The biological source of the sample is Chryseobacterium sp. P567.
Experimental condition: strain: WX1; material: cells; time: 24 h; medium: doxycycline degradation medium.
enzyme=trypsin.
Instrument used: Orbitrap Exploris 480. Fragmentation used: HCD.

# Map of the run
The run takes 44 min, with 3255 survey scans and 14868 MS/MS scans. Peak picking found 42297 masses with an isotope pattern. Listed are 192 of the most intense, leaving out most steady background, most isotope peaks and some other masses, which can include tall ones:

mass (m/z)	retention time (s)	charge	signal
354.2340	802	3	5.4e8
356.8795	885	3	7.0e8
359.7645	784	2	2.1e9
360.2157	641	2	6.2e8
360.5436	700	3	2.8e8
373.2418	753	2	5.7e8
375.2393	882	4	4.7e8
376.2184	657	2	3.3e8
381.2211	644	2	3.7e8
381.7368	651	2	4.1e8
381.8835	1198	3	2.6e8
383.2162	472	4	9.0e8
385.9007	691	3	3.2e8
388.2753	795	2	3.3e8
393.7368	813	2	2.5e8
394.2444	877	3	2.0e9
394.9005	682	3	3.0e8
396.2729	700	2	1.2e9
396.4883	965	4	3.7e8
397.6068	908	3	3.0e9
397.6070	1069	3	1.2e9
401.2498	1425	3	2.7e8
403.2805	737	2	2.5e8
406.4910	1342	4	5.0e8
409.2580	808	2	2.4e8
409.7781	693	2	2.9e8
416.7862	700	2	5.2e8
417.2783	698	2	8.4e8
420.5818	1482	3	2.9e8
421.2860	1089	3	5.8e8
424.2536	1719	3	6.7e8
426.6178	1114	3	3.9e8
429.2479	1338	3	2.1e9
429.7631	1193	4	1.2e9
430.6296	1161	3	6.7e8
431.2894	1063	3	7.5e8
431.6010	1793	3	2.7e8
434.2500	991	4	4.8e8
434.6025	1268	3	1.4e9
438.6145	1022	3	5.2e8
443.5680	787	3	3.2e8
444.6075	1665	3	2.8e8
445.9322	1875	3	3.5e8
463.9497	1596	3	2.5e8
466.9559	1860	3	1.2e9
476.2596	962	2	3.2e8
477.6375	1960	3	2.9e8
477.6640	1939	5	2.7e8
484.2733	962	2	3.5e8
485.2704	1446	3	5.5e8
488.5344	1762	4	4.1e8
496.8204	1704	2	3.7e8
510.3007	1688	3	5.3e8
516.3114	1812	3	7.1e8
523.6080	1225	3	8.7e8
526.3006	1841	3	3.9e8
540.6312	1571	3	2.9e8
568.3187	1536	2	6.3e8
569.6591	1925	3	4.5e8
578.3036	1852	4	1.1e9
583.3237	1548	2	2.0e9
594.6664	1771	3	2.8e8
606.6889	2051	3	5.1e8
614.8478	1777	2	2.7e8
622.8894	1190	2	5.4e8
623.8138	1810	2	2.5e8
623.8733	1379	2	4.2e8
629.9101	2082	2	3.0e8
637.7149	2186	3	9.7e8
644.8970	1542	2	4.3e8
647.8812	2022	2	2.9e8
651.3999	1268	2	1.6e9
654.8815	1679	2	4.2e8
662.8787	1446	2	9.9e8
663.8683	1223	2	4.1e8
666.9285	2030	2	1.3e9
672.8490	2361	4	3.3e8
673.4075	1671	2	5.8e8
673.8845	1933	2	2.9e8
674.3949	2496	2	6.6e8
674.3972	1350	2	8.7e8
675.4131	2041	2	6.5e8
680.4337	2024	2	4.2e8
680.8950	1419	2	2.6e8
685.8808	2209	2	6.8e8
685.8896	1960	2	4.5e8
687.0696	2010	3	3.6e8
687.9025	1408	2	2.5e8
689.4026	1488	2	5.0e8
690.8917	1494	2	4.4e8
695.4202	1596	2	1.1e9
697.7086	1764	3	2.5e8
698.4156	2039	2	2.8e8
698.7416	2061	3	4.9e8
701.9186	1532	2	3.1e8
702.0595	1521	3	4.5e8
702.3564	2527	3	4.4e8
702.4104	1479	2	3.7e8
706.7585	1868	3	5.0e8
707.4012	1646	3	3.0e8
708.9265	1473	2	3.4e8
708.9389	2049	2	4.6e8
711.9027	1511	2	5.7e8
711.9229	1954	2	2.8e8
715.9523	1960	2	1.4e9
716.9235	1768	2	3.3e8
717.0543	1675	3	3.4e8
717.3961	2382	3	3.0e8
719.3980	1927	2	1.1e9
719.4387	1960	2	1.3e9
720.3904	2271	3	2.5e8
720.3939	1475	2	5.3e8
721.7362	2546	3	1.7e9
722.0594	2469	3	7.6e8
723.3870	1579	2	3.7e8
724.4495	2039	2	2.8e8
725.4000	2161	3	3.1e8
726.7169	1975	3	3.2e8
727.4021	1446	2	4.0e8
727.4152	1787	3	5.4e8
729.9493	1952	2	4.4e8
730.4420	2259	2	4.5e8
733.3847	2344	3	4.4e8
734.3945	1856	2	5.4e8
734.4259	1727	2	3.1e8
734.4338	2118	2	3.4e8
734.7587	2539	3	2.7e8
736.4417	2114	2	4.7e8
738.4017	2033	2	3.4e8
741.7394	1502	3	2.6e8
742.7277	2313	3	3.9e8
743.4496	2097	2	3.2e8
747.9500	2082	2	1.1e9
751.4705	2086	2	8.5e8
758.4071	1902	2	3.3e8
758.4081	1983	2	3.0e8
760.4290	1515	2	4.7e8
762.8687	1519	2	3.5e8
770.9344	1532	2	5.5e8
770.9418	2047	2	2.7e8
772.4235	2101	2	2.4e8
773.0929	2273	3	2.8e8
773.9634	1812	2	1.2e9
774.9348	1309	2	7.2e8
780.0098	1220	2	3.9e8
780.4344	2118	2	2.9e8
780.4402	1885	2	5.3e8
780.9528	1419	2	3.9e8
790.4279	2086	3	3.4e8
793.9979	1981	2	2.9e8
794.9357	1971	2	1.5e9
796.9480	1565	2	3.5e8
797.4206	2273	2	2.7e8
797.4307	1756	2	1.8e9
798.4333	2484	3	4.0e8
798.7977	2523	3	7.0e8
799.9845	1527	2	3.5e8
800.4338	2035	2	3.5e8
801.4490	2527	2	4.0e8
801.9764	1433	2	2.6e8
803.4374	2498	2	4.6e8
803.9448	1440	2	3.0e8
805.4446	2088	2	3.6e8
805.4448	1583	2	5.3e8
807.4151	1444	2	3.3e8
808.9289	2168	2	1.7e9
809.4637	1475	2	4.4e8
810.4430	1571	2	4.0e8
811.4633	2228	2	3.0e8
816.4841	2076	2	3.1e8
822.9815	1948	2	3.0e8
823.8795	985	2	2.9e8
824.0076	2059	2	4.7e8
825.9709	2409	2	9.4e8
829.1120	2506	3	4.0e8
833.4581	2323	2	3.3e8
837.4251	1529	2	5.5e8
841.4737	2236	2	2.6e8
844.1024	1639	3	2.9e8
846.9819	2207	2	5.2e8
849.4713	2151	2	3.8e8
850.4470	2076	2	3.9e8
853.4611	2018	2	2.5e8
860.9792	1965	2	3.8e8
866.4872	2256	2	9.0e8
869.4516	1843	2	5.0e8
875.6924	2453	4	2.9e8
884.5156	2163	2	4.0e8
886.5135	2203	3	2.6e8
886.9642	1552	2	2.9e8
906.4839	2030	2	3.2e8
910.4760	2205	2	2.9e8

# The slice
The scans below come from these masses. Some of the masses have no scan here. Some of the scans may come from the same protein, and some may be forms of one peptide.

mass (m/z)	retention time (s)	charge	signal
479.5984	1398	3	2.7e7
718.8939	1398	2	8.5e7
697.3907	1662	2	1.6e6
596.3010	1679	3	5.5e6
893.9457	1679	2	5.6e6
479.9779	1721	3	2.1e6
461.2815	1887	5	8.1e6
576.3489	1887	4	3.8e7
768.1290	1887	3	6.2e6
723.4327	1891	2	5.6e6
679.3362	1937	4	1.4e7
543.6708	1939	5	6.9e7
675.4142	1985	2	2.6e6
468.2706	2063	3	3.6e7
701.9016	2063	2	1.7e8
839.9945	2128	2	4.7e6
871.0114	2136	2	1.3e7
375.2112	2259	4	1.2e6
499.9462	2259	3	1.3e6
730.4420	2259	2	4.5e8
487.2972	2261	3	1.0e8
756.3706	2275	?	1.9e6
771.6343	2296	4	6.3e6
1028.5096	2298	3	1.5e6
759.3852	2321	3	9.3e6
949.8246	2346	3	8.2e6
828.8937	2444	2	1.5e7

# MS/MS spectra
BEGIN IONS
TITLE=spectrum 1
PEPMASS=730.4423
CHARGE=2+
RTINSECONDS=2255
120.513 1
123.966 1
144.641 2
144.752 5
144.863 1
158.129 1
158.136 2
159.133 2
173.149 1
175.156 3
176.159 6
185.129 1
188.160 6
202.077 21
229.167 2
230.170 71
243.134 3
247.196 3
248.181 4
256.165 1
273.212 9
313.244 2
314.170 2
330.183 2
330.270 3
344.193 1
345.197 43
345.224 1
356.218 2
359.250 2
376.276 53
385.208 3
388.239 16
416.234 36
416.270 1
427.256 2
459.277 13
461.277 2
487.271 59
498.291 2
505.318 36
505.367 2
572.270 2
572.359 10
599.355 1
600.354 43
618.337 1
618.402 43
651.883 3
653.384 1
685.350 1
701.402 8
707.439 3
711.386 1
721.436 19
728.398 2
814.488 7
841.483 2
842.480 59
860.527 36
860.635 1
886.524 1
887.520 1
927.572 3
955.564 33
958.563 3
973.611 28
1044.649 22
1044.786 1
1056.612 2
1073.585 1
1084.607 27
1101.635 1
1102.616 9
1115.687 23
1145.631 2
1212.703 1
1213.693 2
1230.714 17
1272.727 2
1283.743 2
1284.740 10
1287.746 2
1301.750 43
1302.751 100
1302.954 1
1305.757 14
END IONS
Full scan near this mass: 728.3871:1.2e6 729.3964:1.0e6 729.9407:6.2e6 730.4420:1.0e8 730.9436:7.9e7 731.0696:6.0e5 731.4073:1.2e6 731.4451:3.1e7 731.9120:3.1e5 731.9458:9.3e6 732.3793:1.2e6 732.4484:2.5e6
Peak annotations:
376.276: y1
505.318: y2
618.402: y3
860.527: y5
973.611: y6
1044.649: y7
1115.687: y8
345.197: b1
416.234: b2
487.271: b3
600.354: b4
842.480: b6
955.564: b7
1084.607: b8
359.250: y1-NH3
711.386: b5-H2O
388.239: a2
459.277: a3
572.359: a4
814.488: a6
927.572: a7
1056.612: a8
721.436: parent-H2O++
185.129: internal-AL
243.134: internal-LE
256.165: internal-AAL
314.170: internal-ALE
356.218: internal-LEI
385.208: internal-AALE
427.256: internal-ALEI
230.170: whole tag
First choice: (+229.16)-DAALEILEK(+229.16) (confidence 99%)
Source protein: 6,7-dimethyl-8-ribityllumazine synthase (ribH, A0A1Z3W6J3, Chryseobacterium indologenes)

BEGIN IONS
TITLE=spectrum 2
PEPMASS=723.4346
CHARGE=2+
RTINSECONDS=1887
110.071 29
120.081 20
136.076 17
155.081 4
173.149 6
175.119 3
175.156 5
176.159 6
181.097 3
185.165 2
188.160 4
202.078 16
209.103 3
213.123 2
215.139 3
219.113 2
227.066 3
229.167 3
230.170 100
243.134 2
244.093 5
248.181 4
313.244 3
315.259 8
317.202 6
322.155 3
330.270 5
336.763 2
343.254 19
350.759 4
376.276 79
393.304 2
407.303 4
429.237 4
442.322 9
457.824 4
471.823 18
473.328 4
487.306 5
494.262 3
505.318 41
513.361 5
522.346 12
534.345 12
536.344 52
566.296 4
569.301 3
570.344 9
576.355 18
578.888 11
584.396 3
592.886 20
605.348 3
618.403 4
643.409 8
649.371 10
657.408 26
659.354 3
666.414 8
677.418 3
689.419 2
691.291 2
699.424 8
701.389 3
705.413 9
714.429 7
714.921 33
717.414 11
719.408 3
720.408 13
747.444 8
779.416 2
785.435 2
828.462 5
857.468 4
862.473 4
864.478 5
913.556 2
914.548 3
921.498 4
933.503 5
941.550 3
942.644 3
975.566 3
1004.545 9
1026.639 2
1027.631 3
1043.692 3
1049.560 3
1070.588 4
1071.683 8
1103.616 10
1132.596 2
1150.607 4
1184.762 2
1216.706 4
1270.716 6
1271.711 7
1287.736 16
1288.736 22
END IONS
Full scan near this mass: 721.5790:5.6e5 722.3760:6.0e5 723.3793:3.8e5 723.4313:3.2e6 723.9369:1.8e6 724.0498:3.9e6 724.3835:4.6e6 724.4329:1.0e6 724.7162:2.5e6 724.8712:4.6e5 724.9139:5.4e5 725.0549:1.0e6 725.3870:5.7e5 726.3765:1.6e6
Peak annotations:
376.276: y1
505.318: y2
618.403: y3
747.444: y4
862.473: y5
933.503: y6
1004.545: y7
1103.616: y8
343.254: b1
442.322: b2
513.361: b3
584.396: b4
699.424: b5
828.462: b6
941.550: b7
1070.588: b8
487.306: y2-H2O
494.262: y7-NH3++
315.259: a1
913.556: a7
714.429: parent-H2O++
714.921: parent-NH3++
230.170: whole tag
First choice: (+229.16)-LVAADELEK(+229.16) (confidence 99%)
Source protein: Transketolase family protein (EG352_19980, A0A1Z3W8H8, Chryseobacterium indologenes)

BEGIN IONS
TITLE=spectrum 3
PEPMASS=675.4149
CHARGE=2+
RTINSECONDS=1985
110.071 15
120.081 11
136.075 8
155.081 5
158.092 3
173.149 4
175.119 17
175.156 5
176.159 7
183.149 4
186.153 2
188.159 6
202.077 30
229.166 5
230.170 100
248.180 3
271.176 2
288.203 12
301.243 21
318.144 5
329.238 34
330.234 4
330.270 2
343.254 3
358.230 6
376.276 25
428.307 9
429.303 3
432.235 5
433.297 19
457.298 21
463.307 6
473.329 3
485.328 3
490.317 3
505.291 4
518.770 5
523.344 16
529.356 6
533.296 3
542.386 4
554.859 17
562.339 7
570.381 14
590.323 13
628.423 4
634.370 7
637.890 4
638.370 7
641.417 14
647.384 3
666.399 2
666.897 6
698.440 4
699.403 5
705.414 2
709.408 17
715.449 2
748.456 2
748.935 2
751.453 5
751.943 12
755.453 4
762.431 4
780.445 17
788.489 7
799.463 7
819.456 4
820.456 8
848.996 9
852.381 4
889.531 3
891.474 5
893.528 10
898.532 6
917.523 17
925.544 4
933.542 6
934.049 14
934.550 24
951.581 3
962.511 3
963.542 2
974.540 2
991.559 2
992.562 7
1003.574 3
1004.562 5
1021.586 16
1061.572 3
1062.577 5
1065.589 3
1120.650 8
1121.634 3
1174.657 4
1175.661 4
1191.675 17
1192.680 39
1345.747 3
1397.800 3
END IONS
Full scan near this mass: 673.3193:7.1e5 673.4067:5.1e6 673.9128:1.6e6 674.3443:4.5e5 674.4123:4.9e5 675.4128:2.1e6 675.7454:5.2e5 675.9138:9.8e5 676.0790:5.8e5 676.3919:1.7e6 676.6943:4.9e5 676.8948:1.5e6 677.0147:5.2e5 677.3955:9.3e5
Peak annotations:
376.276: y1
433.297: y2
562.339: y3
709.408: y4
780.445: y5
893.528: y6
1021.586: y7
329.238: b1
457.298: b2
570.381: b3
641.417: b4
788.489: b5
917.523: b6
762.431: y5-H2O
1003.574: y7-H2O
1004.562: y7-NH3
301.243: a1
429.303: a2
542.386: a3
889.531: a6
666.897: parent-NH3++
120.081: immonium F
230.170: whole tag
First choice: (+229.16)-VQLAFEGK(+229.16) (confidence 99%)
Source protein: 4-hydroxy-tetrahydrodipicolinate synthase (dapA, A0A1Z3W8C1, Chryseobacterium indologenes)

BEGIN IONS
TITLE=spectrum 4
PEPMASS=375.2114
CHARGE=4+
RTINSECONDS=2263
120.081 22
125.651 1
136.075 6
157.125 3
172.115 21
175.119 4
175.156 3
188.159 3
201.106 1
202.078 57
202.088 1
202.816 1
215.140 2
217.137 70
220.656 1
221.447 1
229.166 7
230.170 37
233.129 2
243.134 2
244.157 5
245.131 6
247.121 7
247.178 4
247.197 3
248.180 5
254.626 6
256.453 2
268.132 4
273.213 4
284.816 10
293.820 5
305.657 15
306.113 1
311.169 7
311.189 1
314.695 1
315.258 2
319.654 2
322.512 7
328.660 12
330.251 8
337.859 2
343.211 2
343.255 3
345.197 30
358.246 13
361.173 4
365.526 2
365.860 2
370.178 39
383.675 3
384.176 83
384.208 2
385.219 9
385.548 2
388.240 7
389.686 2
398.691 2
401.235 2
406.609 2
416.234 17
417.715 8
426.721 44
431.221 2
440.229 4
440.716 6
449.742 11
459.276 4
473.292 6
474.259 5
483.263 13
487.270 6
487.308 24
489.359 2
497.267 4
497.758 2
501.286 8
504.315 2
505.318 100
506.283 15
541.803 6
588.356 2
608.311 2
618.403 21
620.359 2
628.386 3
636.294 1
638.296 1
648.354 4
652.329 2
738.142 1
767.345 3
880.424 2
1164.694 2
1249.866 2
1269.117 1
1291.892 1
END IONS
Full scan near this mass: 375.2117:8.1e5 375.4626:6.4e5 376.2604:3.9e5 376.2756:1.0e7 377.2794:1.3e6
Against scan 1, the neutral mass is about 37.95 Da heavier. Shared peaks include that scan's b1, b2, b3, y2 and y3. Moved by the same mass: that scan's b6 to 880.424.
Peak annotations:
505.318: y2
618.403: y3
449.742: y5++
506.283: y6++
541.803: y7++
345.197: b1
416.234: b2
487.270: b3
767.345: b5
880.424: b6
487.308: y2-H2O
244.157: y2-H2O++
388.240: a2
459.276: a3
230.170: whole tag
First choice: (+229.16)-DAALEILEK(+229.16) with a calcium ion in place of two protons (+37.947 Da) (unlocalised) (confidence 90%)
Source protein: 6,7-dimethyl-8-ribityllumazine synthase (ribH, A0A1Z3W6J3, Chryseobacterium indologenes)

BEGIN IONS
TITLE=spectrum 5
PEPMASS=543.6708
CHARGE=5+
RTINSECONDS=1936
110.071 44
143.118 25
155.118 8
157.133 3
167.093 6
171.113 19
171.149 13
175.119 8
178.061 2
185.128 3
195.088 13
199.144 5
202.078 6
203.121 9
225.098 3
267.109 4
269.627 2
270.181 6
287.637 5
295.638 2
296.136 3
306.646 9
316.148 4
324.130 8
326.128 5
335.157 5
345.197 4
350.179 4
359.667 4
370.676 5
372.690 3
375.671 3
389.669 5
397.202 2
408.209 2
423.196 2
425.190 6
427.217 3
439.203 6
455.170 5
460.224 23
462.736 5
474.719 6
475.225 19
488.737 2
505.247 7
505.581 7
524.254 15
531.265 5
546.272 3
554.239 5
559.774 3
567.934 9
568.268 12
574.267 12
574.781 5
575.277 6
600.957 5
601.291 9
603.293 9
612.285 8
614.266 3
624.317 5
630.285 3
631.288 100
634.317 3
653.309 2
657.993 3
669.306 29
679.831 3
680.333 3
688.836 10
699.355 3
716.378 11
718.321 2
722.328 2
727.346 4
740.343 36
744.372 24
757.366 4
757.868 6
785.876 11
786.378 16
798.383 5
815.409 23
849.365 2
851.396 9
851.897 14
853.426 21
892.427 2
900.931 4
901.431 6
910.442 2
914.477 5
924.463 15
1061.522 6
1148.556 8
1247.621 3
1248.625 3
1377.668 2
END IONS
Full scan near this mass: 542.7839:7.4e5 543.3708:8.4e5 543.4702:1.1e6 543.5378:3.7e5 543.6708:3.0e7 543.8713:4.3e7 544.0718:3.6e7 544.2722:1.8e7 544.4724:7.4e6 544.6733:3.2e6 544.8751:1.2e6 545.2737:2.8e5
Peak annotations:
175.119: y1
475.225: y4
612.285: y5
306.646: y5++
669.306: y6
335.157: y6++
740.343: y7
370.676: y7++
853.426: y8
427.217: y8++
924.463: y9
462.736: y9++
1061.522: y10
531.265: y10++
1148.556: y11
574.781: y11++
1247.621: y12
624.317: y12++
688.836: y13++
757.366: y14++
505.247: y14+++
785.876: y15++
524.254: y15+++
851.396: y16++
567.934: y16+++
900.931: y17++
600.957: y17+++
345.197: b1
460.224: b2
574.267: b3
631.288: b4
744.372: b5
815.409: b6
914.477: b7
722.328: y7-H2O
679.831: y13-H2O++
614.266: b4-NH3
727.346: b5-NH3
798.383: b6-NH3
546.272: a3
603.293: a4
716.378: a5
143.118: internal-GL-CO
157.133: internal-LA-CO
167.093: internal-GH-CO
171.113: internal-GL
171.149: internal-VV-CO
185.128: internal-LA
195.088: internal-GH
199.144: internal-VV
225.098: internal-SH
267.109: internal-HE
270.181: internal-AVV
296.136: internal-SHA
316.148: internal-EVS
324.130: internal-GHE
326.128: internal-MGH
423.196: internal-GHEV
455.170: internal-MGHE
110.071: immonium H
505.581: y14+++ isotope
568.268: y16+++ isotope
601.291: y17+++ isotope
680.333: y13-H2O++ isotope
757.868: y14++ isotope
786.378: y15++ isotope
851.897: y16++ isotope
901.431: y17++ isotope
1248.625: y12 isotope
First choice: (+229.16)-DDNGLAVVMGHEVSHALAGHGNER (confidence 99%)
Source protein: M48 family peptidase (EU348_13420, A0A411DP76, Chryseobacterium indologenes)

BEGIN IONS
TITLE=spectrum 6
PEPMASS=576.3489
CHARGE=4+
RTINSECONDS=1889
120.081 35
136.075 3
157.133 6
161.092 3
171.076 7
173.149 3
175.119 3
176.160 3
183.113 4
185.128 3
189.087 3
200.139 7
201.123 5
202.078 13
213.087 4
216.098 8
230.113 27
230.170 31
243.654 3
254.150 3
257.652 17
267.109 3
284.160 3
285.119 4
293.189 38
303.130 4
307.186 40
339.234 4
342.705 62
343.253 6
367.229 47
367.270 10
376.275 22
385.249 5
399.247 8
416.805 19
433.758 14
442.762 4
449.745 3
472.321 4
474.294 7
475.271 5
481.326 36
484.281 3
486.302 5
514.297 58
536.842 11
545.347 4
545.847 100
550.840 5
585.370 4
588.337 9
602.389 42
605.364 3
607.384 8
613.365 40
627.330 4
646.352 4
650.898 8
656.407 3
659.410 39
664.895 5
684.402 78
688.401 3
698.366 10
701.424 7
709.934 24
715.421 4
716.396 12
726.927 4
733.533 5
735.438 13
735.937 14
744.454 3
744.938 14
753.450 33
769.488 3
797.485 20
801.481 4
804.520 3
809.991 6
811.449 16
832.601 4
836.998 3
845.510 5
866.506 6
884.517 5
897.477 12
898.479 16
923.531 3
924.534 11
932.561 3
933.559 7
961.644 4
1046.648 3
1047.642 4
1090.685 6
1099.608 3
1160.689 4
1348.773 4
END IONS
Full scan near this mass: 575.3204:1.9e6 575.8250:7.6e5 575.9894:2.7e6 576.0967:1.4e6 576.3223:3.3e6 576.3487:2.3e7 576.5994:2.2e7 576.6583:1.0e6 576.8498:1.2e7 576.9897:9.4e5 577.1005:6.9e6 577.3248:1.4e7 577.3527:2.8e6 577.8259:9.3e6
Peak annotations:
376.275: y1
733.533: y2
367.270: y2++
832.601: y3
416.805: y3++
961.644: y4
481.326: y4++
1090.685: y5
545.847: y5++
602.389: y6++
659.410: y7++
709.934: y8++
753.450: y9++
809.991: y10++
845.510: y11++
367.229: b1
514.297: b2
257.652: b2++
613.365: b3
307.186: b3++
684.402: b4
342.705: b4++
797.485: b5
399.247: b5++
884.517: b6
442.762: b6++
1099.608: b8
472.321: y4-H2O++
536.842: y5-H2O++
650.898: y7-NH3++
701.424: y8-NH3++
744.938: y9-NH3++
801.481: y10-NH3++
836.998: y11-NH3++
866.506: b6-H2O
433.758: b6-H2O++
484.281: b7-H2O++
339.234: a1
486.302: a2
585.370: a3
656.407: a4
769.488: a5
157.133: internal-AL-CO
161.092: internal-ST-CO
171.076: internal-ST-H2O
183.113: internal-LS-H2O
185.128: internal-AL
189.087: internal-ST
201.123: internal-LS
216.098: internal-TN
285.119: internal-STN-H2O
303.130: internal-STN
715.421: internal-EEVK(+229.16)
120.081: immonium F
230.170: whole tag
First choice: (+229.16)-HFVALSTNIEEVK(+229.16)K(+229.16) (confidence 99%)
Source protein: Glucose-6-phosphate isomerase (pgi, A0A411DP30, Chryseobacterium indologenes)

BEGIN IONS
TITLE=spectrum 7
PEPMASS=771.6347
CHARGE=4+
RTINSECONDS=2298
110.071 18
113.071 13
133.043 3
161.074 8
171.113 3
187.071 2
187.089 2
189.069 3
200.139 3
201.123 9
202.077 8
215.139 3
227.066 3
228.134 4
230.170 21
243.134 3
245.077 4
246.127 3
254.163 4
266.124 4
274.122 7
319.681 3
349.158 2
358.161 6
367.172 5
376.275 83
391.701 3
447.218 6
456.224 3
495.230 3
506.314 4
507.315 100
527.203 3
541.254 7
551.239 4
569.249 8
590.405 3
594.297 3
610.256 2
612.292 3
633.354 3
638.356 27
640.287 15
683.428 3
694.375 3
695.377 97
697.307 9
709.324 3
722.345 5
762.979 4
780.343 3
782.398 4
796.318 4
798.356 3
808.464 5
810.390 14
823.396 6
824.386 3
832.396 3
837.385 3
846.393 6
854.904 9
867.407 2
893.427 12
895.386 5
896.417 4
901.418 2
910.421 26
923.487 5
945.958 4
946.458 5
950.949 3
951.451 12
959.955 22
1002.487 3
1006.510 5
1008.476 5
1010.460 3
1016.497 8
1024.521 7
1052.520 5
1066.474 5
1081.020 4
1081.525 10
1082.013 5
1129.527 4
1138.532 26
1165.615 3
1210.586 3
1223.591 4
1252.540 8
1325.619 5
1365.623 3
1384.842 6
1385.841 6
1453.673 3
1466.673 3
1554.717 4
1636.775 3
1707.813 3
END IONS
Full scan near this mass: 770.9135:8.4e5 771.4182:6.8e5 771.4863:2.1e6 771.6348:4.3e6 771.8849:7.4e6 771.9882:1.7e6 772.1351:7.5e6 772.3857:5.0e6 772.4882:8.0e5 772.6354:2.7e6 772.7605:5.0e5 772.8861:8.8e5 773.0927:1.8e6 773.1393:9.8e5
Peak annotations:
376.275: y1
507.315: y2
254.163: y2++
638.356: y3
319.681: y3++
695.377: y4
808.464: y5
923.487: y6
1052.520: y7
1165.615: y8
274.122: b2
569.249: b5
640.287: b6
697.307: b7
349.158: b7++
810.390: b8
456.224: b9++
1024.521: b10
1210.586: b12
1325.619: b13
1453.673: b15
1554.717: b16
846.393: b17++
910.421: b18++
959.955: b19++
1016.497: b20++
1081.020: b21++
1138.532: b22++
1223.591: b24++
551.239: b5-H2O
893.427: b9-H2O
447.218: b9-H2O++
1006.510: b10-H2O
837.385: b17-H2O++
901.418: b18-H2O++
950.949: b19-H2O++
951.451: b19-NH3++
1129.527: b22-H2O++
246.127: a2
541.254: a5
612.292: a6
782.398: a8
161.074: internal-GM-CO
171.113: internal-GL
187.071: internal-GE
189.069: internal-GM
200.139: internal-QV-CO
215.139: internal-LT
227.066: internal-ED-H2O
228.134: internal-QV
243.134: internal-LE
245.077: internal-ED
266.124: internal-HQ
358.161: internal-LED
367.172: internal-THQ
110.071: immonium H
133.043: immonium C(cam)
230.170: whole tag
First choice: IC(+57.02)ASHAGLTLGEDGATHQVLEDIGMMK(+229.16) (confidence 99%)
Source protein: Transketolase family protein (EG352_19980, A0A1Z3W8H8, Chryseobacterium indologenes)

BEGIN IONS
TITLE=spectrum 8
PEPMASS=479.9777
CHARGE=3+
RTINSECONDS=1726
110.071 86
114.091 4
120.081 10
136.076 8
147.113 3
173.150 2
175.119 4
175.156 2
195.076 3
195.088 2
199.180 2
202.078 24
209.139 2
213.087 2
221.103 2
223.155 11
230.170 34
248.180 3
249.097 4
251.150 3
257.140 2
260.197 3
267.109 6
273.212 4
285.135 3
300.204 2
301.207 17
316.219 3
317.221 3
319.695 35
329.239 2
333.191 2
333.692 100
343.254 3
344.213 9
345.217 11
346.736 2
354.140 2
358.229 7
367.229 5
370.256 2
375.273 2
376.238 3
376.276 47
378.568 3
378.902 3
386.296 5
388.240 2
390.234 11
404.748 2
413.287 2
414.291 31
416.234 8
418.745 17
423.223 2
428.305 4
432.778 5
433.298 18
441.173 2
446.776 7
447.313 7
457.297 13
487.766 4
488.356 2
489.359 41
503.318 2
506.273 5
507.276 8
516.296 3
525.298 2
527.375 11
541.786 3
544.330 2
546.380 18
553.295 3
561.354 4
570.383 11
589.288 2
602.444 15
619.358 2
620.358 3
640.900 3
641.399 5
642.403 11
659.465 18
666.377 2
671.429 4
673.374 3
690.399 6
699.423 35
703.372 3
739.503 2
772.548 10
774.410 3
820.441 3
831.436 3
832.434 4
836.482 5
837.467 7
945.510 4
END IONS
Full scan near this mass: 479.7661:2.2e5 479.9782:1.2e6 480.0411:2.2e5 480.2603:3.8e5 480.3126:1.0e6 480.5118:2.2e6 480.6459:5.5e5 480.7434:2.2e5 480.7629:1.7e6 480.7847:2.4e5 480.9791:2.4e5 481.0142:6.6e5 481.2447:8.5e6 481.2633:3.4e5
Peak annotations:
376.276: y1
489.359: y2
602.444: y3
739.503: y4
370.256: y4++
358.229: b1
457.297: b2
570.383: b3
699.423: b4
836.482: b5
418.745: b5++
671.429: a4
110.071: immonium H
230.170: whole tag
First choice: (+229.16)-QVIEHIIK(+229.16) (confidence 99%)
Source protein: 4-hydroxy-tetrahydrodipicolinate synthase (dapA, A0A1Z3W8C1, Chryseobacterium indologenes)

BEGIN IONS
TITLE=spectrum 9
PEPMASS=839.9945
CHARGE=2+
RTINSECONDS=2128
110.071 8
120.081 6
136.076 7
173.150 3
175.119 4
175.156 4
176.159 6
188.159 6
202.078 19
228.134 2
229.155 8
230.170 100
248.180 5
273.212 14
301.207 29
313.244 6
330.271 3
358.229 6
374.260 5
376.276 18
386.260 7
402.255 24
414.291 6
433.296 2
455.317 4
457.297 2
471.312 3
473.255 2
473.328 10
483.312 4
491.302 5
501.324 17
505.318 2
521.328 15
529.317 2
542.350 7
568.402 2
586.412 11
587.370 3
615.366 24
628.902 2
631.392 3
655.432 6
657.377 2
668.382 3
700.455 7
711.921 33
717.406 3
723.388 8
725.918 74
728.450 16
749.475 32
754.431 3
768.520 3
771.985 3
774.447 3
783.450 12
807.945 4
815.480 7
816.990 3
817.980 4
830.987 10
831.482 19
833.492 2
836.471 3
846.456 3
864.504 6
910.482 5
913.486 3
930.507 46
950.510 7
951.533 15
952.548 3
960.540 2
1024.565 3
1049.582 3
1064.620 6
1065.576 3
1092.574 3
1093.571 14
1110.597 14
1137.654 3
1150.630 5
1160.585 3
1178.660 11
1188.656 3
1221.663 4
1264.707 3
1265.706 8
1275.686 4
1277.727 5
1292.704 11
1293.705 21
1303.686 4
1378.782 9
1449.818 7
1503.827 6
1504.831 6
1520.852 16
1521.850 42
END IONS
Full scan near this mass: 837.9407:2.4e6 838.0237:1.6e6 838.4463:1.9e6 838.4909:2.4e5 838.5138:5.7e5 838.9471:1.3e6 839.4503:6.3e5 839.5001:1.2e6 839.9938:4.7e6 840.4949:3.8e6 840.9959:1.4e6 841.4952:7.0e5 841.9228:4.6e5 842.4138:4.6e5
Peak annotations:
229.155: y2
586.412: y3
749.475: y4
864.504: y5
951.533: y6
1064.620: y7
1178.660: y8
1277.727: y9
1378.782: y10
301.207: b1
402.255: b2
501.324: b3
615.366: b4
728.450: b5
815.480: b6
930.507: b7
1093.571: b8
725.918: b9++
774.447: b10++
568.402: y3-H2O
483.312: b3-H2O
913.486: b7-NH3
717.406: b9-NH3++
273.212: a1
374.260: a2
473.328: a3
587.370: a4
700.455: a5
1065.576: a8
830.987: parent-H2O++
831.482: parent-NH3++
228.134: internal-NL
455.317: internal-K(+229.16)P
521.328: internal-YK(+229.16)
723.388: internal-SDYK(+229.16)
136.076: immonium Y
230.170: whole tag
First choice: (+229.16)-ATVNLSDYK(+229.16)PL (confidence 99%)
Source protein: 6,7-dimethyl-8-ribityllumazine synthase (ribH, A0A1Z3W6J3, Chryseobacterium indologenes)

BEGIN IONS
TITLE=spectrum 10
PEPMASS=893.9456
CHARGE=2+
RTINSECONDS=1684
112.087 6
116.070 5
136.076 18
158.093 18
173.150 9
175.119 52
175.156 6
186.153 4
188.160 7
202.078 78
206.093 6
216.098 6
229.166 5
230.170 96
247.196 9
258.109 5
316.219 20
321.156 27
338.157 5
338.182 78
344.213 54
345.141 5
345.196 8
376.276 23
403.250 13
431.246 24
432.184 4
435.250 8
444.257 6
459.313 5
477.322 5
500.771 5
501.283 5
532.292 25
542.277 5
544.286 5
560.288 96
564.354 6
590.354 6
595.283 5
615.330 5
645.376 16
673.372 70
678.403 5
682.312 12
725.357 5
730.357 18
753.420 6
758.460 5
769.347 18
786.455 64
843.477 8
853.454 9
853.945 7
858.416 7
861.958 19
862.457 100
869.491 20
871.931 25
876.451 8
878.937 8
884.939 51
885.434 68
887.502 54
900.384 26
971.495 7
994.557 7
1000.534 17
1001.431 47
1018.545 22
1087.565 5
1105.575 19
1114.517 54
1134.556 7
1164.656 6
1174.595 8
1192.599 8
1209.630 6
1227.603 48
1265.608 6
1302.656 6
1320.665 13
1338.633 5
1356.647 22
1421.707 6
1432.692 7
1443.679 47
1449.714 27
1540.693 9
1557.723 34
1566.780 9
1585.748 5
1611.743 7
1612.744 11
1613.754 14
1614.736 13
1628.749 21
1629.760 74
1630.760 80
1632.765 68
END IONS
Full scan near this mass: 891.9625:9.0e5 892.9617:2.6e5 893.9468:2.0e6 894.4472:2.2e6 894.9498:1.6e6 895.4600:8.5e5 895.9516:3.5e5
Peak annotations:
175.119: y1
338.182: y2
595.283: y4
682.312: y5
769.347: y6
900.384: y7
1001.431: y8
1114.517: y9
1227.603: y10
1356.647: y11
1443.679: y12
344.213: b1
431.246: b2
560.288: b3
673.372: b4
786.455: b5
887.502: b6
1018.545: b7
1105.575: b8
1192.599: b9
1320.665: b10
1449.714: b11
158.093: y1-NH3
321.156: y2-NH3
1338.633: y11-H2O
542.277: b3-H2O
869.491: b6-H2O
1000.534: b7-H2O
1087.565: b8-H2O
1174.595: b9-H2O
1302.656: b10-H2O
1432.692: b11-NH3
316.219: a1
403.250: a2
532.292: a3
645.376: a4
758.460: a5
1421.707: a11
884.939: parent-H2O++
885.434: parent-NH3++
216.098: internal-SQ
258.109: internal-QE
345.141: internal-SQE
112.087: immonium R-NH3
136.076: immonium Y
230.170: whole tag
First choice: (+229.16)-NSEILTMSSQEYR (confidence 99%)
Source protein: M48 family peptidase (EU348_13420, A0A411DP76, Chryseobacterium indologenes)

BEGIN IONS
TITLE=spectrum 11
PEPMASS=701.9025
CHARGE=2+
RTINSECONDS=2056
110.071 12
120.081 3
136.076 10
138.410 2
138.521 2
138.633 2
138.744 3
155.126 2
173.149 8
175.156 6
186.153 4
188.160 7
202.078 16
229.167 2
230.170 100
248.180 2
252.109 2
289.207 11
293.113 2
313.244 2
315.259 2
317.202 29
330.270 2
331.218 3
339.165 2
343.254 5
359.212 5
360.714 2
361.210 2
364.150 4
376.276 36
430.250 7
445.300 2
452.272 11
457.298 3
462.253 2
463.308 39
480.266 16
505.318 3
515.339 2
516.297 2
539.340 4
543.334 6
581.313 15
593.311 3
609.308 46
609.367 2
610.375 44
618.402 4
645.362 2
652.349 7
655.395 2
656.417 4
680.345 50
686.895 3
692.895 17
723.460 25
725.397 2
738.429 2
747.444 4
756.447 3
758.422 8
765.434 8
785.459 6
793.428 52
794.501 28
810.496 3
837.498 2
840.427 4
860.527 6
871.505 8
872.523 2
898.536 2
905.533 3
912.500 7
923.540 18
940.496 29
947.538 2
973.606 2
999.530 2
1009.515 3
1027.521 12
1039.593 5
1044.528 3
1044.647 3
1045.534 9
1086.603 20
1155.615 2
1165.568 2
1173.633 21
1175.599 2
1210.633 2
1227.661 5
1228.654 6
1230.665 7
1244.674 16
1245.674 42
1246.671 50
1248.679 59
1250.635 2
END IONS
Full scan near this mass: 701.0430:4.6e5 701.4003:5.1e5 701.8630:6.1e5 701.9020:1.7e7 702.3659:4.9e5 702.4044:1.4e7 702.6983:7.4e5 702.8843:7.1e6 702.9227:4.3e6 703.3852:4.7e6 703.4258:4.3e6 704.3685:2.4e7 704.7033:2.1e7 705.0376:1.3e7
Peak annotations:
376.276: y1
463.308: y2
610.375: y3
723.460: y4
794.501: y5
923.540: y6
1086.603: y7
317.202: b1
480.266: b2
609.308: b3
680.345: b4
793.428: b5
940.496: b6
1027.521: b7
445.300: y2-H2O
905.533: y6-H2O
462.253: b2-H2O
1009.515: b7-H2O
289.207: a1
452.272: a2
581.313: a3
652.349: a4
765.434: a5
912.500: a6
999.530: a7
692.895: parent-H2O++
293.113: internal-YE
364.150: internal-YEA
120.081: immonium F
136.076: immonium Y
230.170: whole tag
First choice: (+229.16)-SYEALFSK(+229.16) (confidence 99%)
Source protein: Arsenate reductase (AOB46_05415, A0A0N0IXK7, Chryseobacterium indologenes)

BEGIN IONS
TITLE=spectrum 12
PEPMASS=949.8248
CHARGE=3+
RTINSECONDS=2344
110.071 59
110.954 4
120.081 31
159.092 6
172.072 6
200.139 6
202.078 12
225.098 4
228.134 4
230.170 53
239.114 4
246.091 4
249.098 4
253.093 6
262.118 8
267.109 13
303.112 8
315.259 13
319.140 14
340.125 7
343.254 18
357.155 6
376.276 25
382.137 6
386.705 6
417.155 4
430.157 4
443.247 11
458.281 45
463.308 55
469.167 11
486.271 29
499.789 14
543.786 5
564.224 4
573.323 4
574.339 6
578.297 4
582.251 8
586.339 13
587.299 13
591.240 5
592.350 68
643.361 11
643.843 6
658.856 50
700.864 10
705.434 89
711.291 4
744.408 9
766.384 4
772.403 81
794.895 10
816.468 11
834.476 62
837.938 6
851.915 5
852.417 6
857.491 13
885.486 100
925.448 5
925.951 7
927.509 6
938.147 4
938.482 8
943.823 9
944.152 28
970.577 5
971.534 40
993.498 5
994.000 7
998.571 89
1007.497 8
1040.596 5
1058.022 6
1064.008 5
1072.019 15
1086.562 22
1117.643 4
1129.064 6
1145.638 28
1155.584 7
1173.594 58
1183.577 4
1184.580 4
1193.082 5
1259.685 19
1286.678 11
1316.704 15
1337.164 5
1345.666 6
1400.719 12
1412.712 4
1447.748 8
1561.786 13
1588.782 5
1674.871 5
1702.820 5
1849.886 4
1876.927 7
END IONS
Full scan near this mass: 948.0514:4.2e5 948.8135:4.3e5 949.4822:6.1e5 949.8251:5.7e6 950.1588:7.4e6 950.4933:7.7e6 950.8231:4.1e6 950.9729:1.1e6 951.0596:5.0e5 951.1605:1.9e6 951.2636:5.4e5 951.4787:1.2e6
Peak annotations:
376.276: y1
463.308: y2
592.350: y3
705.434: y4
834.476: y5
971.534: y6
486.271: y6++
1086.562: y7
543.786: y7++
1173.594: y8
587.299: y8++
1286.678: y9
643.843: y9++
1400.719: y10
700.864: y10++
766.384: y11++
1588.782: y12
794.895: y12++
1702.820: y13
851.915: y13++
1849.886: y14
925.448: y14++
343.254: b1
458.281: b2
586.339: b3
643.361: b4
772.403: b5
885.486: b6
998.571: b7
1145.638: b8
1259.685: b9
1316.704: b10
1447.748: b11
1561.786: b12
1674.871: b13
1876.927: b15
1007.497: b16++
1072.019: b17++
1193.082: b19++
574.339: y3-H2O
816.468: y5-H2O
1155.584: y8-H2O
578.297: y8-H2O++
315.259: a1
744.408: a5
857.491: a6
970.577: a7
1117.643: a8
943.823: parent-H2O+++
944.152: parent-NH3+++
172.072: internal-NG
200.139: internal-NI-CO
225.098: internal-DH-CO
228.134: internal-NI
239.114: internal-HE-CO
246.091: internal-MN
249.098: internal-HE-H2O
253.093: internal-DH
262.118: internal-FN
267.109: internal-HE
303.112: internal-NGM
319.140: internal-FNG
340.125: internal-SDH
382.137: internal-DHE
417.155: internal-NGMN
430.157: internal-DQGE
469.167: internal-SDHE
110.071: immonium H
120.081: immonium F
230.170: whole tag
852.417: y13++ isotope
925.951: y14++ isotope
First choice: (+229.16)-IDQGEIIFNGMNISDHEIESK(+229.16) (confidence 99%)
Source protein: ATP-binding cassette domain-containing protein (EU348_09960, A0A411DMH7, Chryseobacterium indologenes)

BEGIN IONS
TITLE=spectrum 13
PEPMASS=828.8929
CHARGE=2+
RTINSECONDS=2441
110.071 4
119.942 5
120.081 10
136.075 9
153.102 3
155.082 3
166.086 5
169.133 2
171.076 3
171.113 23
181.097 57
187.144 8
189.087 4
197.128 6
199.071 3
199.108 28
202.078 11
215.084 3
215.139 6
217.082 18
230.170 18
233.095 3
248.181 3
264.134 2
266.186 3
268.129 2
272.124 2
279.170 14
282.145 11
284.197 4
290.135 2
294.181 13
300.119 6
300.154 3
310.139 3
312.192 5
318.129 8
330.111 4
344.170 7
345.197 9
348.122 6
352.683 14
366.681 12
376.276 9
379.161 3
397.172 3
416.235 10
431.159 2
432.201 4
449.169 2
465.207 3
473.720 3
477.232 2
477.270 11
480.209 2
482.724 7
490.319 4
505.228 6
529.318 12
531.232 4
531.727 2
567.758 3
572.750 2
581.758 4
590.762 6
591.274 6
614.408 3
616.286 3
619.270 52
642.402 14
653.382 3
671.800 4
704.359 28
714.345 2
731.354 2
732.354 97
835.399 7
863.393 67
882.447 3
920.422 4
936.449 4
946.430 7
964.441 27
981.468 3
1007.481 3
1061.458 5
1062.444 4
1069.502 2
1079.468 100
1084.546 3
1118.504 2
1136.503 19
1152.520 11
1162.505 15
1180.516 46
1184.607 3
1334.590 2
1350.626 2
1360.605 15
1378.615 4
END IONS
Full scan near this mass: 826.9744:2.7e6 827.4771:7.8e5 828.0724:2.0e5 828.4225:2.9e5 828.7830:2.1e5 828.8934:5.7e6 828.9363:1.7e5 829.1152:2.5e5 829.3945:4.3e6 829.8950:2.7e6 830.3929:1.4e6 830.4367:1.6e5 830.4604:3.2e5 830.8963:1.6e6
Peak annotations:
166.086: y1
279.170: y2
477.270: y4
345.197: b1
505.228: b2
619.270: b3
732.354: b4
863.393: b5
964.441: b6
1079.468: b7
1180.516: b8
1378.615: b10
714.345: b4-H2O
946.430: b6-H2O
1061.458: b7-H2O
1062.444: b7-NH3
1162.505: b8-H2O
1360.605: b10-H2O
477.232: a2
591.274: a3
704.359: a4
835.399: a5
936.449: a6
1152.520: a8
1350.626: a10
171.113: internal-TP-CO
181.097: internal-TP-H2O
187.144: internal-TI-CO
189.087: internal-TD-CO
197.128: internal-TI-H2O
199.071: internal-TD-H2O
199.108: internal-TP
215.084: internal-MT-H2O
215.139: internal-TI
217.082: internal-TD
233.095: internal-MT
282.145: internal-TPT-H2O
294.181: internal-PTI-H2O
300.119: internal-TDT-H2O
300.154: internal-TPT
312.192: internal-PTI
318.129: internal-TDT
330.111: internal-MTD-H2O
348.122: internal-MTD
449.169: internal-MTDT
120.081: immonium F
230.170: whole tag
First choice: (+229.16)-DC(+57.02)NIMTDTPTIF (confidence 99%)
Source protein: 6,7-dimethyl-8-ribityllumazine synthase (ribH, A0A1Z3W6J3, Chryseobacterium indologenes)

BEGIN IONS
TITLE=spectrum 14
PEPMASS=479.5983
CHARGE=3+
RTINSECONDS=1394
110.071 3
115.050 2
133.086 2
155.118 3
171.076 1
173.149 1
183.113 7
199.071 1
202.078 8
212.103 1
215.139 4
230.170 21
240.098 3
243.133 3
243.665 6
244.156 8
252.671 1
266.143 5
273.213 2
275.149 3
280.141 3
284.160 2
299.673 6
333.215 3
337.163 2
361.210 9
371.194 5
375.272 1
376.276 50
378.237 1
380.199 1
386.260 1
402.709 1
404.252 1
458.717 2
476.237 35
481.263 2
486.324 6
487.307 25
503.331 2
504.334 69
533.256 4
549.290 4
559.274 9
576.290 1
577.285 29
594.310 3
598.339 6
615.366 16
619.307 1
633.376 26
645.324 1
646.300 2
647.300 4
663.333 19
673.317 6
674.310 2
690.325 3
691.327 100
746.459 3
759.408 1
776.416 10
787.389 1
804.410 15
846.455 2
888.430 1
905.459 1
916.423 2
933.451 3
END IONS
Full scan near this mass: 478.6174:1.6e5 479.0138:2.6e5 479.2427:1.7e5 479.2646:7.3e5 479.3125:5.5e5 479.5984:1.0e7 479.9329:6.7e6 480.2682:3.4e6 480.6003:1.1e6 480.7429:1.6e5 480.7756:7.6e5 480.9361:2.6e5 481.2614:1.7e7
Peak annotations:
376.276: y1
504.334: y2
252.671: y2++
633.376: y3
746.459: y4
361.210: b1
476.237: b2
577.285: b3
691.327: b4
804.410: b5
933.451: b6
486.324: y2-H2O
487.307: y2-NH3
244.156: y2-NH3++
615.366: y3-H2O
559.274: b3-H2O
673.317: b4-H2O
787.389: b5-NH3
916.423: b6-NH3
333.215: a1
549.290: a3
663.333: a4
776.416: a5
905.459: a6
215.139: internal-LE-CO
243.133: internal-LE
371.194: internal-LEQ
230.170: whole tag
First choice: (+229.16)-MDTNLEQK(+229.16) (confidence 99%)
Source protein: Aldehyde dehydrogenase (EU348_03495, A0A411DIY8, Chryseobacterium indologenes)

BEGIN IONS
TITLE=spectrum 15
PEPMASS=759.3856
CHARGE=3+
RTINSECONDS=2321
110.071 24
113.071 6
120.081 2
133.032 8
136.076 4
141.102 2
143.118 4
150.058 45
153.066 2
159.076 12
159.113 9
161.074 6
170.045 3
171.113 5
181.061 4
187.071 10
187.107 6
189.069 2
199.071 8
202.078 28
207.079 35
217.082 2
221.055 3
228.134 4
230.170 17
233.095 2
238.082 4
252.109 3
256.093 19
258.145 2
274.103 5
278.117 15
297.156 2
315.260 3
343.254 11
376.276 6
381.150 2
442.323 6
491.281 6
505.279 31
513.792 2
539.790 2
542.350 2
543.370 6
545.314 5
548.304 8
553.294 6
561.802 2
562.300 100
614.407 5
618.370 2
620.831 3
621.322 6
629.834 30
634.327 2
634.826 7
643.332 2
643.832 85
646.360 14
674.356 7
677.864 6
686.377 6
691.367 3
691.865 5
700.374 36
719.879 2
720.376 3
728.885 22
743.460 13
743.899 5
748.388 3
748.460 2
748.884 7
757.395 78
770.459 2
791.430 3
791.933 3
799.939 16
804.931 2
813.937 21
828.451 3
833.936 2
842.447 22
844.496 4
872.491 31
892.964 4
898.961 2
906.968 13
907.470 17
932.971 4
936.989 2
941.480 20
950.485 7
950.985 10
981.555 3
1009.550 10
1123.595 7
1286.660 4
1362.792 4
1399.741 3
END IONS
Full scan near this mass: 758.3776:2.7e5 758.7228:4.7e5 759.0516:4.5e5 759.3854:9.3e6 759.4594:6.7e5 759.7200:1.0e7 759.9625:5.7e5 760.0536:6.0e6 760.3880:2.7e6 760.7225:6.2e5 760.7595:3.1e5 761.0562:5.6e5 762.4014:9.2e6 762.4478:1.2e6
Peak annotations:
150.058: y1
207.079: y2
278.117: y3
343.254: b1
442.323: b2
543.370: b3
614.407: b4
872.491: b6
1009.550: b7
505.279: b7++
1123.595: b8
562.300: b8++
1286.660: b9
643.832: b9++
1399.741: b10
700.374: b10++
728.885: b11++
757.395: b12++
813.937: b13++
842.447: b14++
906.968: b15++
950.485: b16++
189.069: y2-H2O
553.294: b8-H2O++
634.826: b9-H2O++
691.367: b10-H2O++
691.865: b10-NH3++
719.879: b11-H2O++
720.376: b11-NH3++
748.388: b12-H2O++
748.884: b12-NH3++
804.931: b13-H2O++
833.936: b14-NH3++
941.480: b16-H2O++
315.260: a1
844.496: a6
981.555: a7
143.118: internal-LG-CO
159.076: internal-GE-CO
159.113: internal-SV-CO
171.113: internal-LG
187.071: internal-GE
187.107: internal-SV
199.071: internal-ES-H2O
217.082: internal-ES
228.134: internal-LGG
252.109: internal-HN
256.093: internal-GES-H2O
258.145: internal-SVA
274.103: internal-GES
381.150: internal-EHN
110.071: immonium H
136.076: immonium Y
230.170: whole tag
907.470: b15++ isotope
950.985: b16++ isotope
First choice: (+229.16)-IVTAEEHNYLGGLGESVAGM (confidence 70%) or (+229.16)-IVTAEEHNYIGGLGESVAGM (confidence 30%)
Leucine and isoleucine cannot be told apart here.
Source protein: Transketolase family protein (EG352_19980, A0A1Z3W8H8, Chryseobacterium indologenes)

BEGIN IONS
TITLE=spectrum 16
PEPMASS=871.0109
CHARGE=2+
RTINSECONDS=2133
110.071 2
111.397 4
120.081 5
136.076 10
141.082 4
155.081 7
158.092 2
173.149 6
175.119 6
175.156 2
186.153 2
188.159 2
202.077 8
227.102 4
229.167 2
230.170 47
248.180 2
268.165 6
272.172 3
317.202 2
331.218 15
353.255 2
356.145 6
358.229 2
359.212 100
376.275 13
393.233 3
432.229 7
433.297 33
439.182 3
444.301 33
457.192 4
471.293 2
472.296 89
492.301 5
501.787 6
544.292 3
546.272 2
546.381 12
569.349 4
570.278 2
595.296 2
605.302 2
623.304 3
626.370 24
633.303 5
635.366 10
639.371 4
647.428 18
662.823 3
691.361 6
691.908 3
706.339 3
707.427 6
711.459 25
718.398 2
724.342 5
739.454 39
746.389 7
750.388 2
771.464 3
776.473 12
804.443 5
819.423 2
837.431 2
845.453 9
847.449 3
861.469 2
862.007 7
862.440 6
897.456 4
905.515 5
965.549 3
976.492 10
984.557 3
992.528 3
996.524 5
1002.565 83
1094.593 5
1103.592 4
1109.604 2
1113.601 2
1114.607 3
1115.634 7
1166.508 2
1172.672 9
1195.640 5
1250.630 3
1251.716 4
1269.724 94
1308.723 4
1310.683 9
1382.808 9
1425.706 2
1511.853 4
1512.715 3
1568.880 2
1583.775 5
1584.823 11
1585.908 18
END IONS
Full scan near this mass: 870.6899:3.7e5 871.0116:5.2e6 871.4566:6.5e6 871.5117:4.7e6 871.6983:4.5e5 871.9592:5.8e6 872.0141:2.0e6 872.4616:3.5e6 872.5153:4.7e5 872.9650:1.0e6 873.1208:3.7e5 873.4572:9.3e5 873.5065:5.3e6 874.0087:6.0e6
Peak annotations:
376.275: y1
433.297: y2
546.381: y3
647.428: y4
776.473: y5
905.515: y6
1002.565: y7
501.787: y7++
1172.672: y9
1269.724: y10
635.366: y10++
1382.808: y11
691.908: y11++
359.212: b1
472.296: b2
569.349: b3
626.370: b4
739.454: b5
965.549: b7
1094.593: b8
1195.640: b9
1308.723: b10
984.557: y7-H2O
1251.716: y10-H2O
331.218: a1
444.301: a2
711.459: a5
862.007: parent-H2O++
155.081: internal-PG
227.102: internal-PE
268.165: internal-IPG
356.145: internal-PEE
457.192: internal-PEET
570.278: internal-PEETI
623.304: internal-PGLPEE
230.170: whole tag
First choice: (+229.16)-EIPGLPEETIGK(+229.16) (confidence 99%)
Source protein: NADH:ubiquinone reductase (non-electrogenic) (EU348_07750, A0A411DL20, Chryseobacterium indologenes)

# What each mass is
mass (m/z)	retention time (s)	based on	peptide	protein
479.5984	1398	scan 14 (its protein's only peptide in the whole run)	(+229.16)-MDTNLEQK(+229.16)	Aldehyde dehydrogenase (A0A411DIY8) (rests on one peptide)
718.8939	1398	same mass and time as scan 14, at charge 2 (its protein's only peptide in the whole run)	(+229.16)-MDTNLEQK(+229.16)	Aldehyde dehydrogenase (A0A411DIY8) (rests on one peptide)
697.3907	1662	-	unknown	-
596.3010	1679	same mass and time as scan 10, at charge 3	(+229.16)-NSEILTMSSQEYR	M48 family peptidase (A0A411DP76)
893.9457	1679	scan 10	(+229.16)-NSEILTMSSQEYR	M48 family peptidase (A0A411DP76)
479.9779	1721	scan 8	(+229.16)-QVIEHIIK(+229.16)	dapA
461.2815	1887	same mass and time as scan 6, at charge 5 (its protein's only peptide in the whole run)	(+229.16)-HFVALSTNIEEVK(+229.16)K(+229.16)	pgi (rests on one peptide)
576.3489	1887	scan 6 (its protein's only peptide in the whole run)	(+229.16)-HFVALSTNIEEVK(+229.16)K(+229.16)	pgi (rests on one peptide)
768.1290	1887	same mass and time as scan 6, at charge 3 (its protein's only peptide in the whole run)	(+229.16)-HFVALSTNIEEVK(+229.16)K(+229.16)	pgi (rests on one peptide)
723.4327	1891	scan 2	(+229.16)-LVAADELEK(+229.16)	Transketolase family protein (A0A1Z3W8H8)
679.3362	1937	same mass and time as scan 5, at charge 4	(+229.16)-DDNGLAVVMGHEVSHALAGHGNER	M48 family peptidase (A0A411DP76)
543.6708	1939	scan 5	(+229.16)-DDNGLAVVMGHEVSHALAGHGNER	M48 family peptidase (A0A411DP76)
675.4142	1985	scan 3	(+229.16)-VQLAFEGK(+229.16)	dapA
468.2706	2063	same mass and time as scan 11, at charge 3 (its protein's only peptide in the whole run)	(+229.16)-SYEALFSK(+229.16)	Arsenate reductase (A0A0N0IXK7) (rests on one peptide)
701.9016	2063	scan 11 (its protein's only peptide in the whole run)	(+229.16)-SYEALFSK(+229.16)	Arsenate reductase (A0A0N0IXK7) (rests on one peptide)
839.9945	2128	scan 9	(+229.16)-ATVNLSDYK(+229.16)PL	ribH
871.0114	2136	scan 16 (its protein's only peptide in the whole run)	(+229.16)-EIPGLPEETIGK(+229.16)	NADH:ubiquinone reductase (non-electrogenic) (A0A411DL20) (rests on one peptide)
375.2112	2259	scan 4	(+229.16)-DAALEILEK(+229.16) with a calcium ion in place of two protons (+37.947 Da) (unlocalised)	ribH
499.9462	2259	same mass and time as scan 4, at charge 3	(+229.16)-DAALEILEK(+229.16) with a calcium ion in place of two protons (+37.947 Da); the site is not settled	ribH
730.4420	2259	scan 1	(+229.16)-DAALEILEK(+229.16)	ribH
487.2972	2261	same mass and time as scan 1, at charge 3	(+229.16)-DAALEILEK(+229.16)	ribH
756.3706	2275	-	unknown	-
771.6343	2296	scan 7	IC(+57.02)ASHAGLTLGEDGATHQVLEDIGMMK(+229.16)	Transketolase family protein (A0A1Z3W8H8)
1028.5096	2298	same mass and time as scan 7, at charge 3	IC(+57.02)ASHAGLTLGEDGATHQVLEDIGMMK(+229.16)	Transketolase family protein (A0A1Z3W8H8)
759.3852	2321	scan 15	(+229.16)-IVTAEEHNYLGGLGESVAGM (I or L uncertain)	Transketolase family protein (A0A1Z3W8H8)
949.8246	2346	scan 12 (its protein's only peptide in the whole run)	(+229.16)-IDQGEIIFNGMNISDHEIESK(+229.16)	ATP-binding cassette domain-containing protein (A0A411DMH7) (rests on one peptide)
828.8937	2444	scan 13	(+229.16)-DC(+57.02)NIMTDTPTIF	ribH

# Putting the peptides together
- Scans 1, 4, 9 and 13: 3 peptides of 6,7-dimethyl-8-ribityllumazine synthase (ribH, A0A1Z3W6J3, Chryseobacterium indologenes). These scans cover residues 2-12, 39-47 and 109-120 of its 172 residues.
- Scans 2, 7 and 15: 3 peptides of Transketolase family protein (EG352_19980, A0A1Z3W8H8, Chryseobacterium indologenes). These scans cover residues 107-133, 209-217 and 248-267 of its 314 residues.
- Scans 3 and 8: 2 peptides of 4-hydroxy-tetrahydrodipicolinate synthase (dapA, A0A1Z3W8C1, Chryseobacterium indologenes). These scans cover residues 60-67 and 220-227 of its 290 residues.
- Scans 5 and 10: 2 peptides of M48 family peptidase (EU348_13420, A0A411DP76, Chryseobacterium indologenes). These scans cover residues 35-47 and 126-149 of its 268 residues.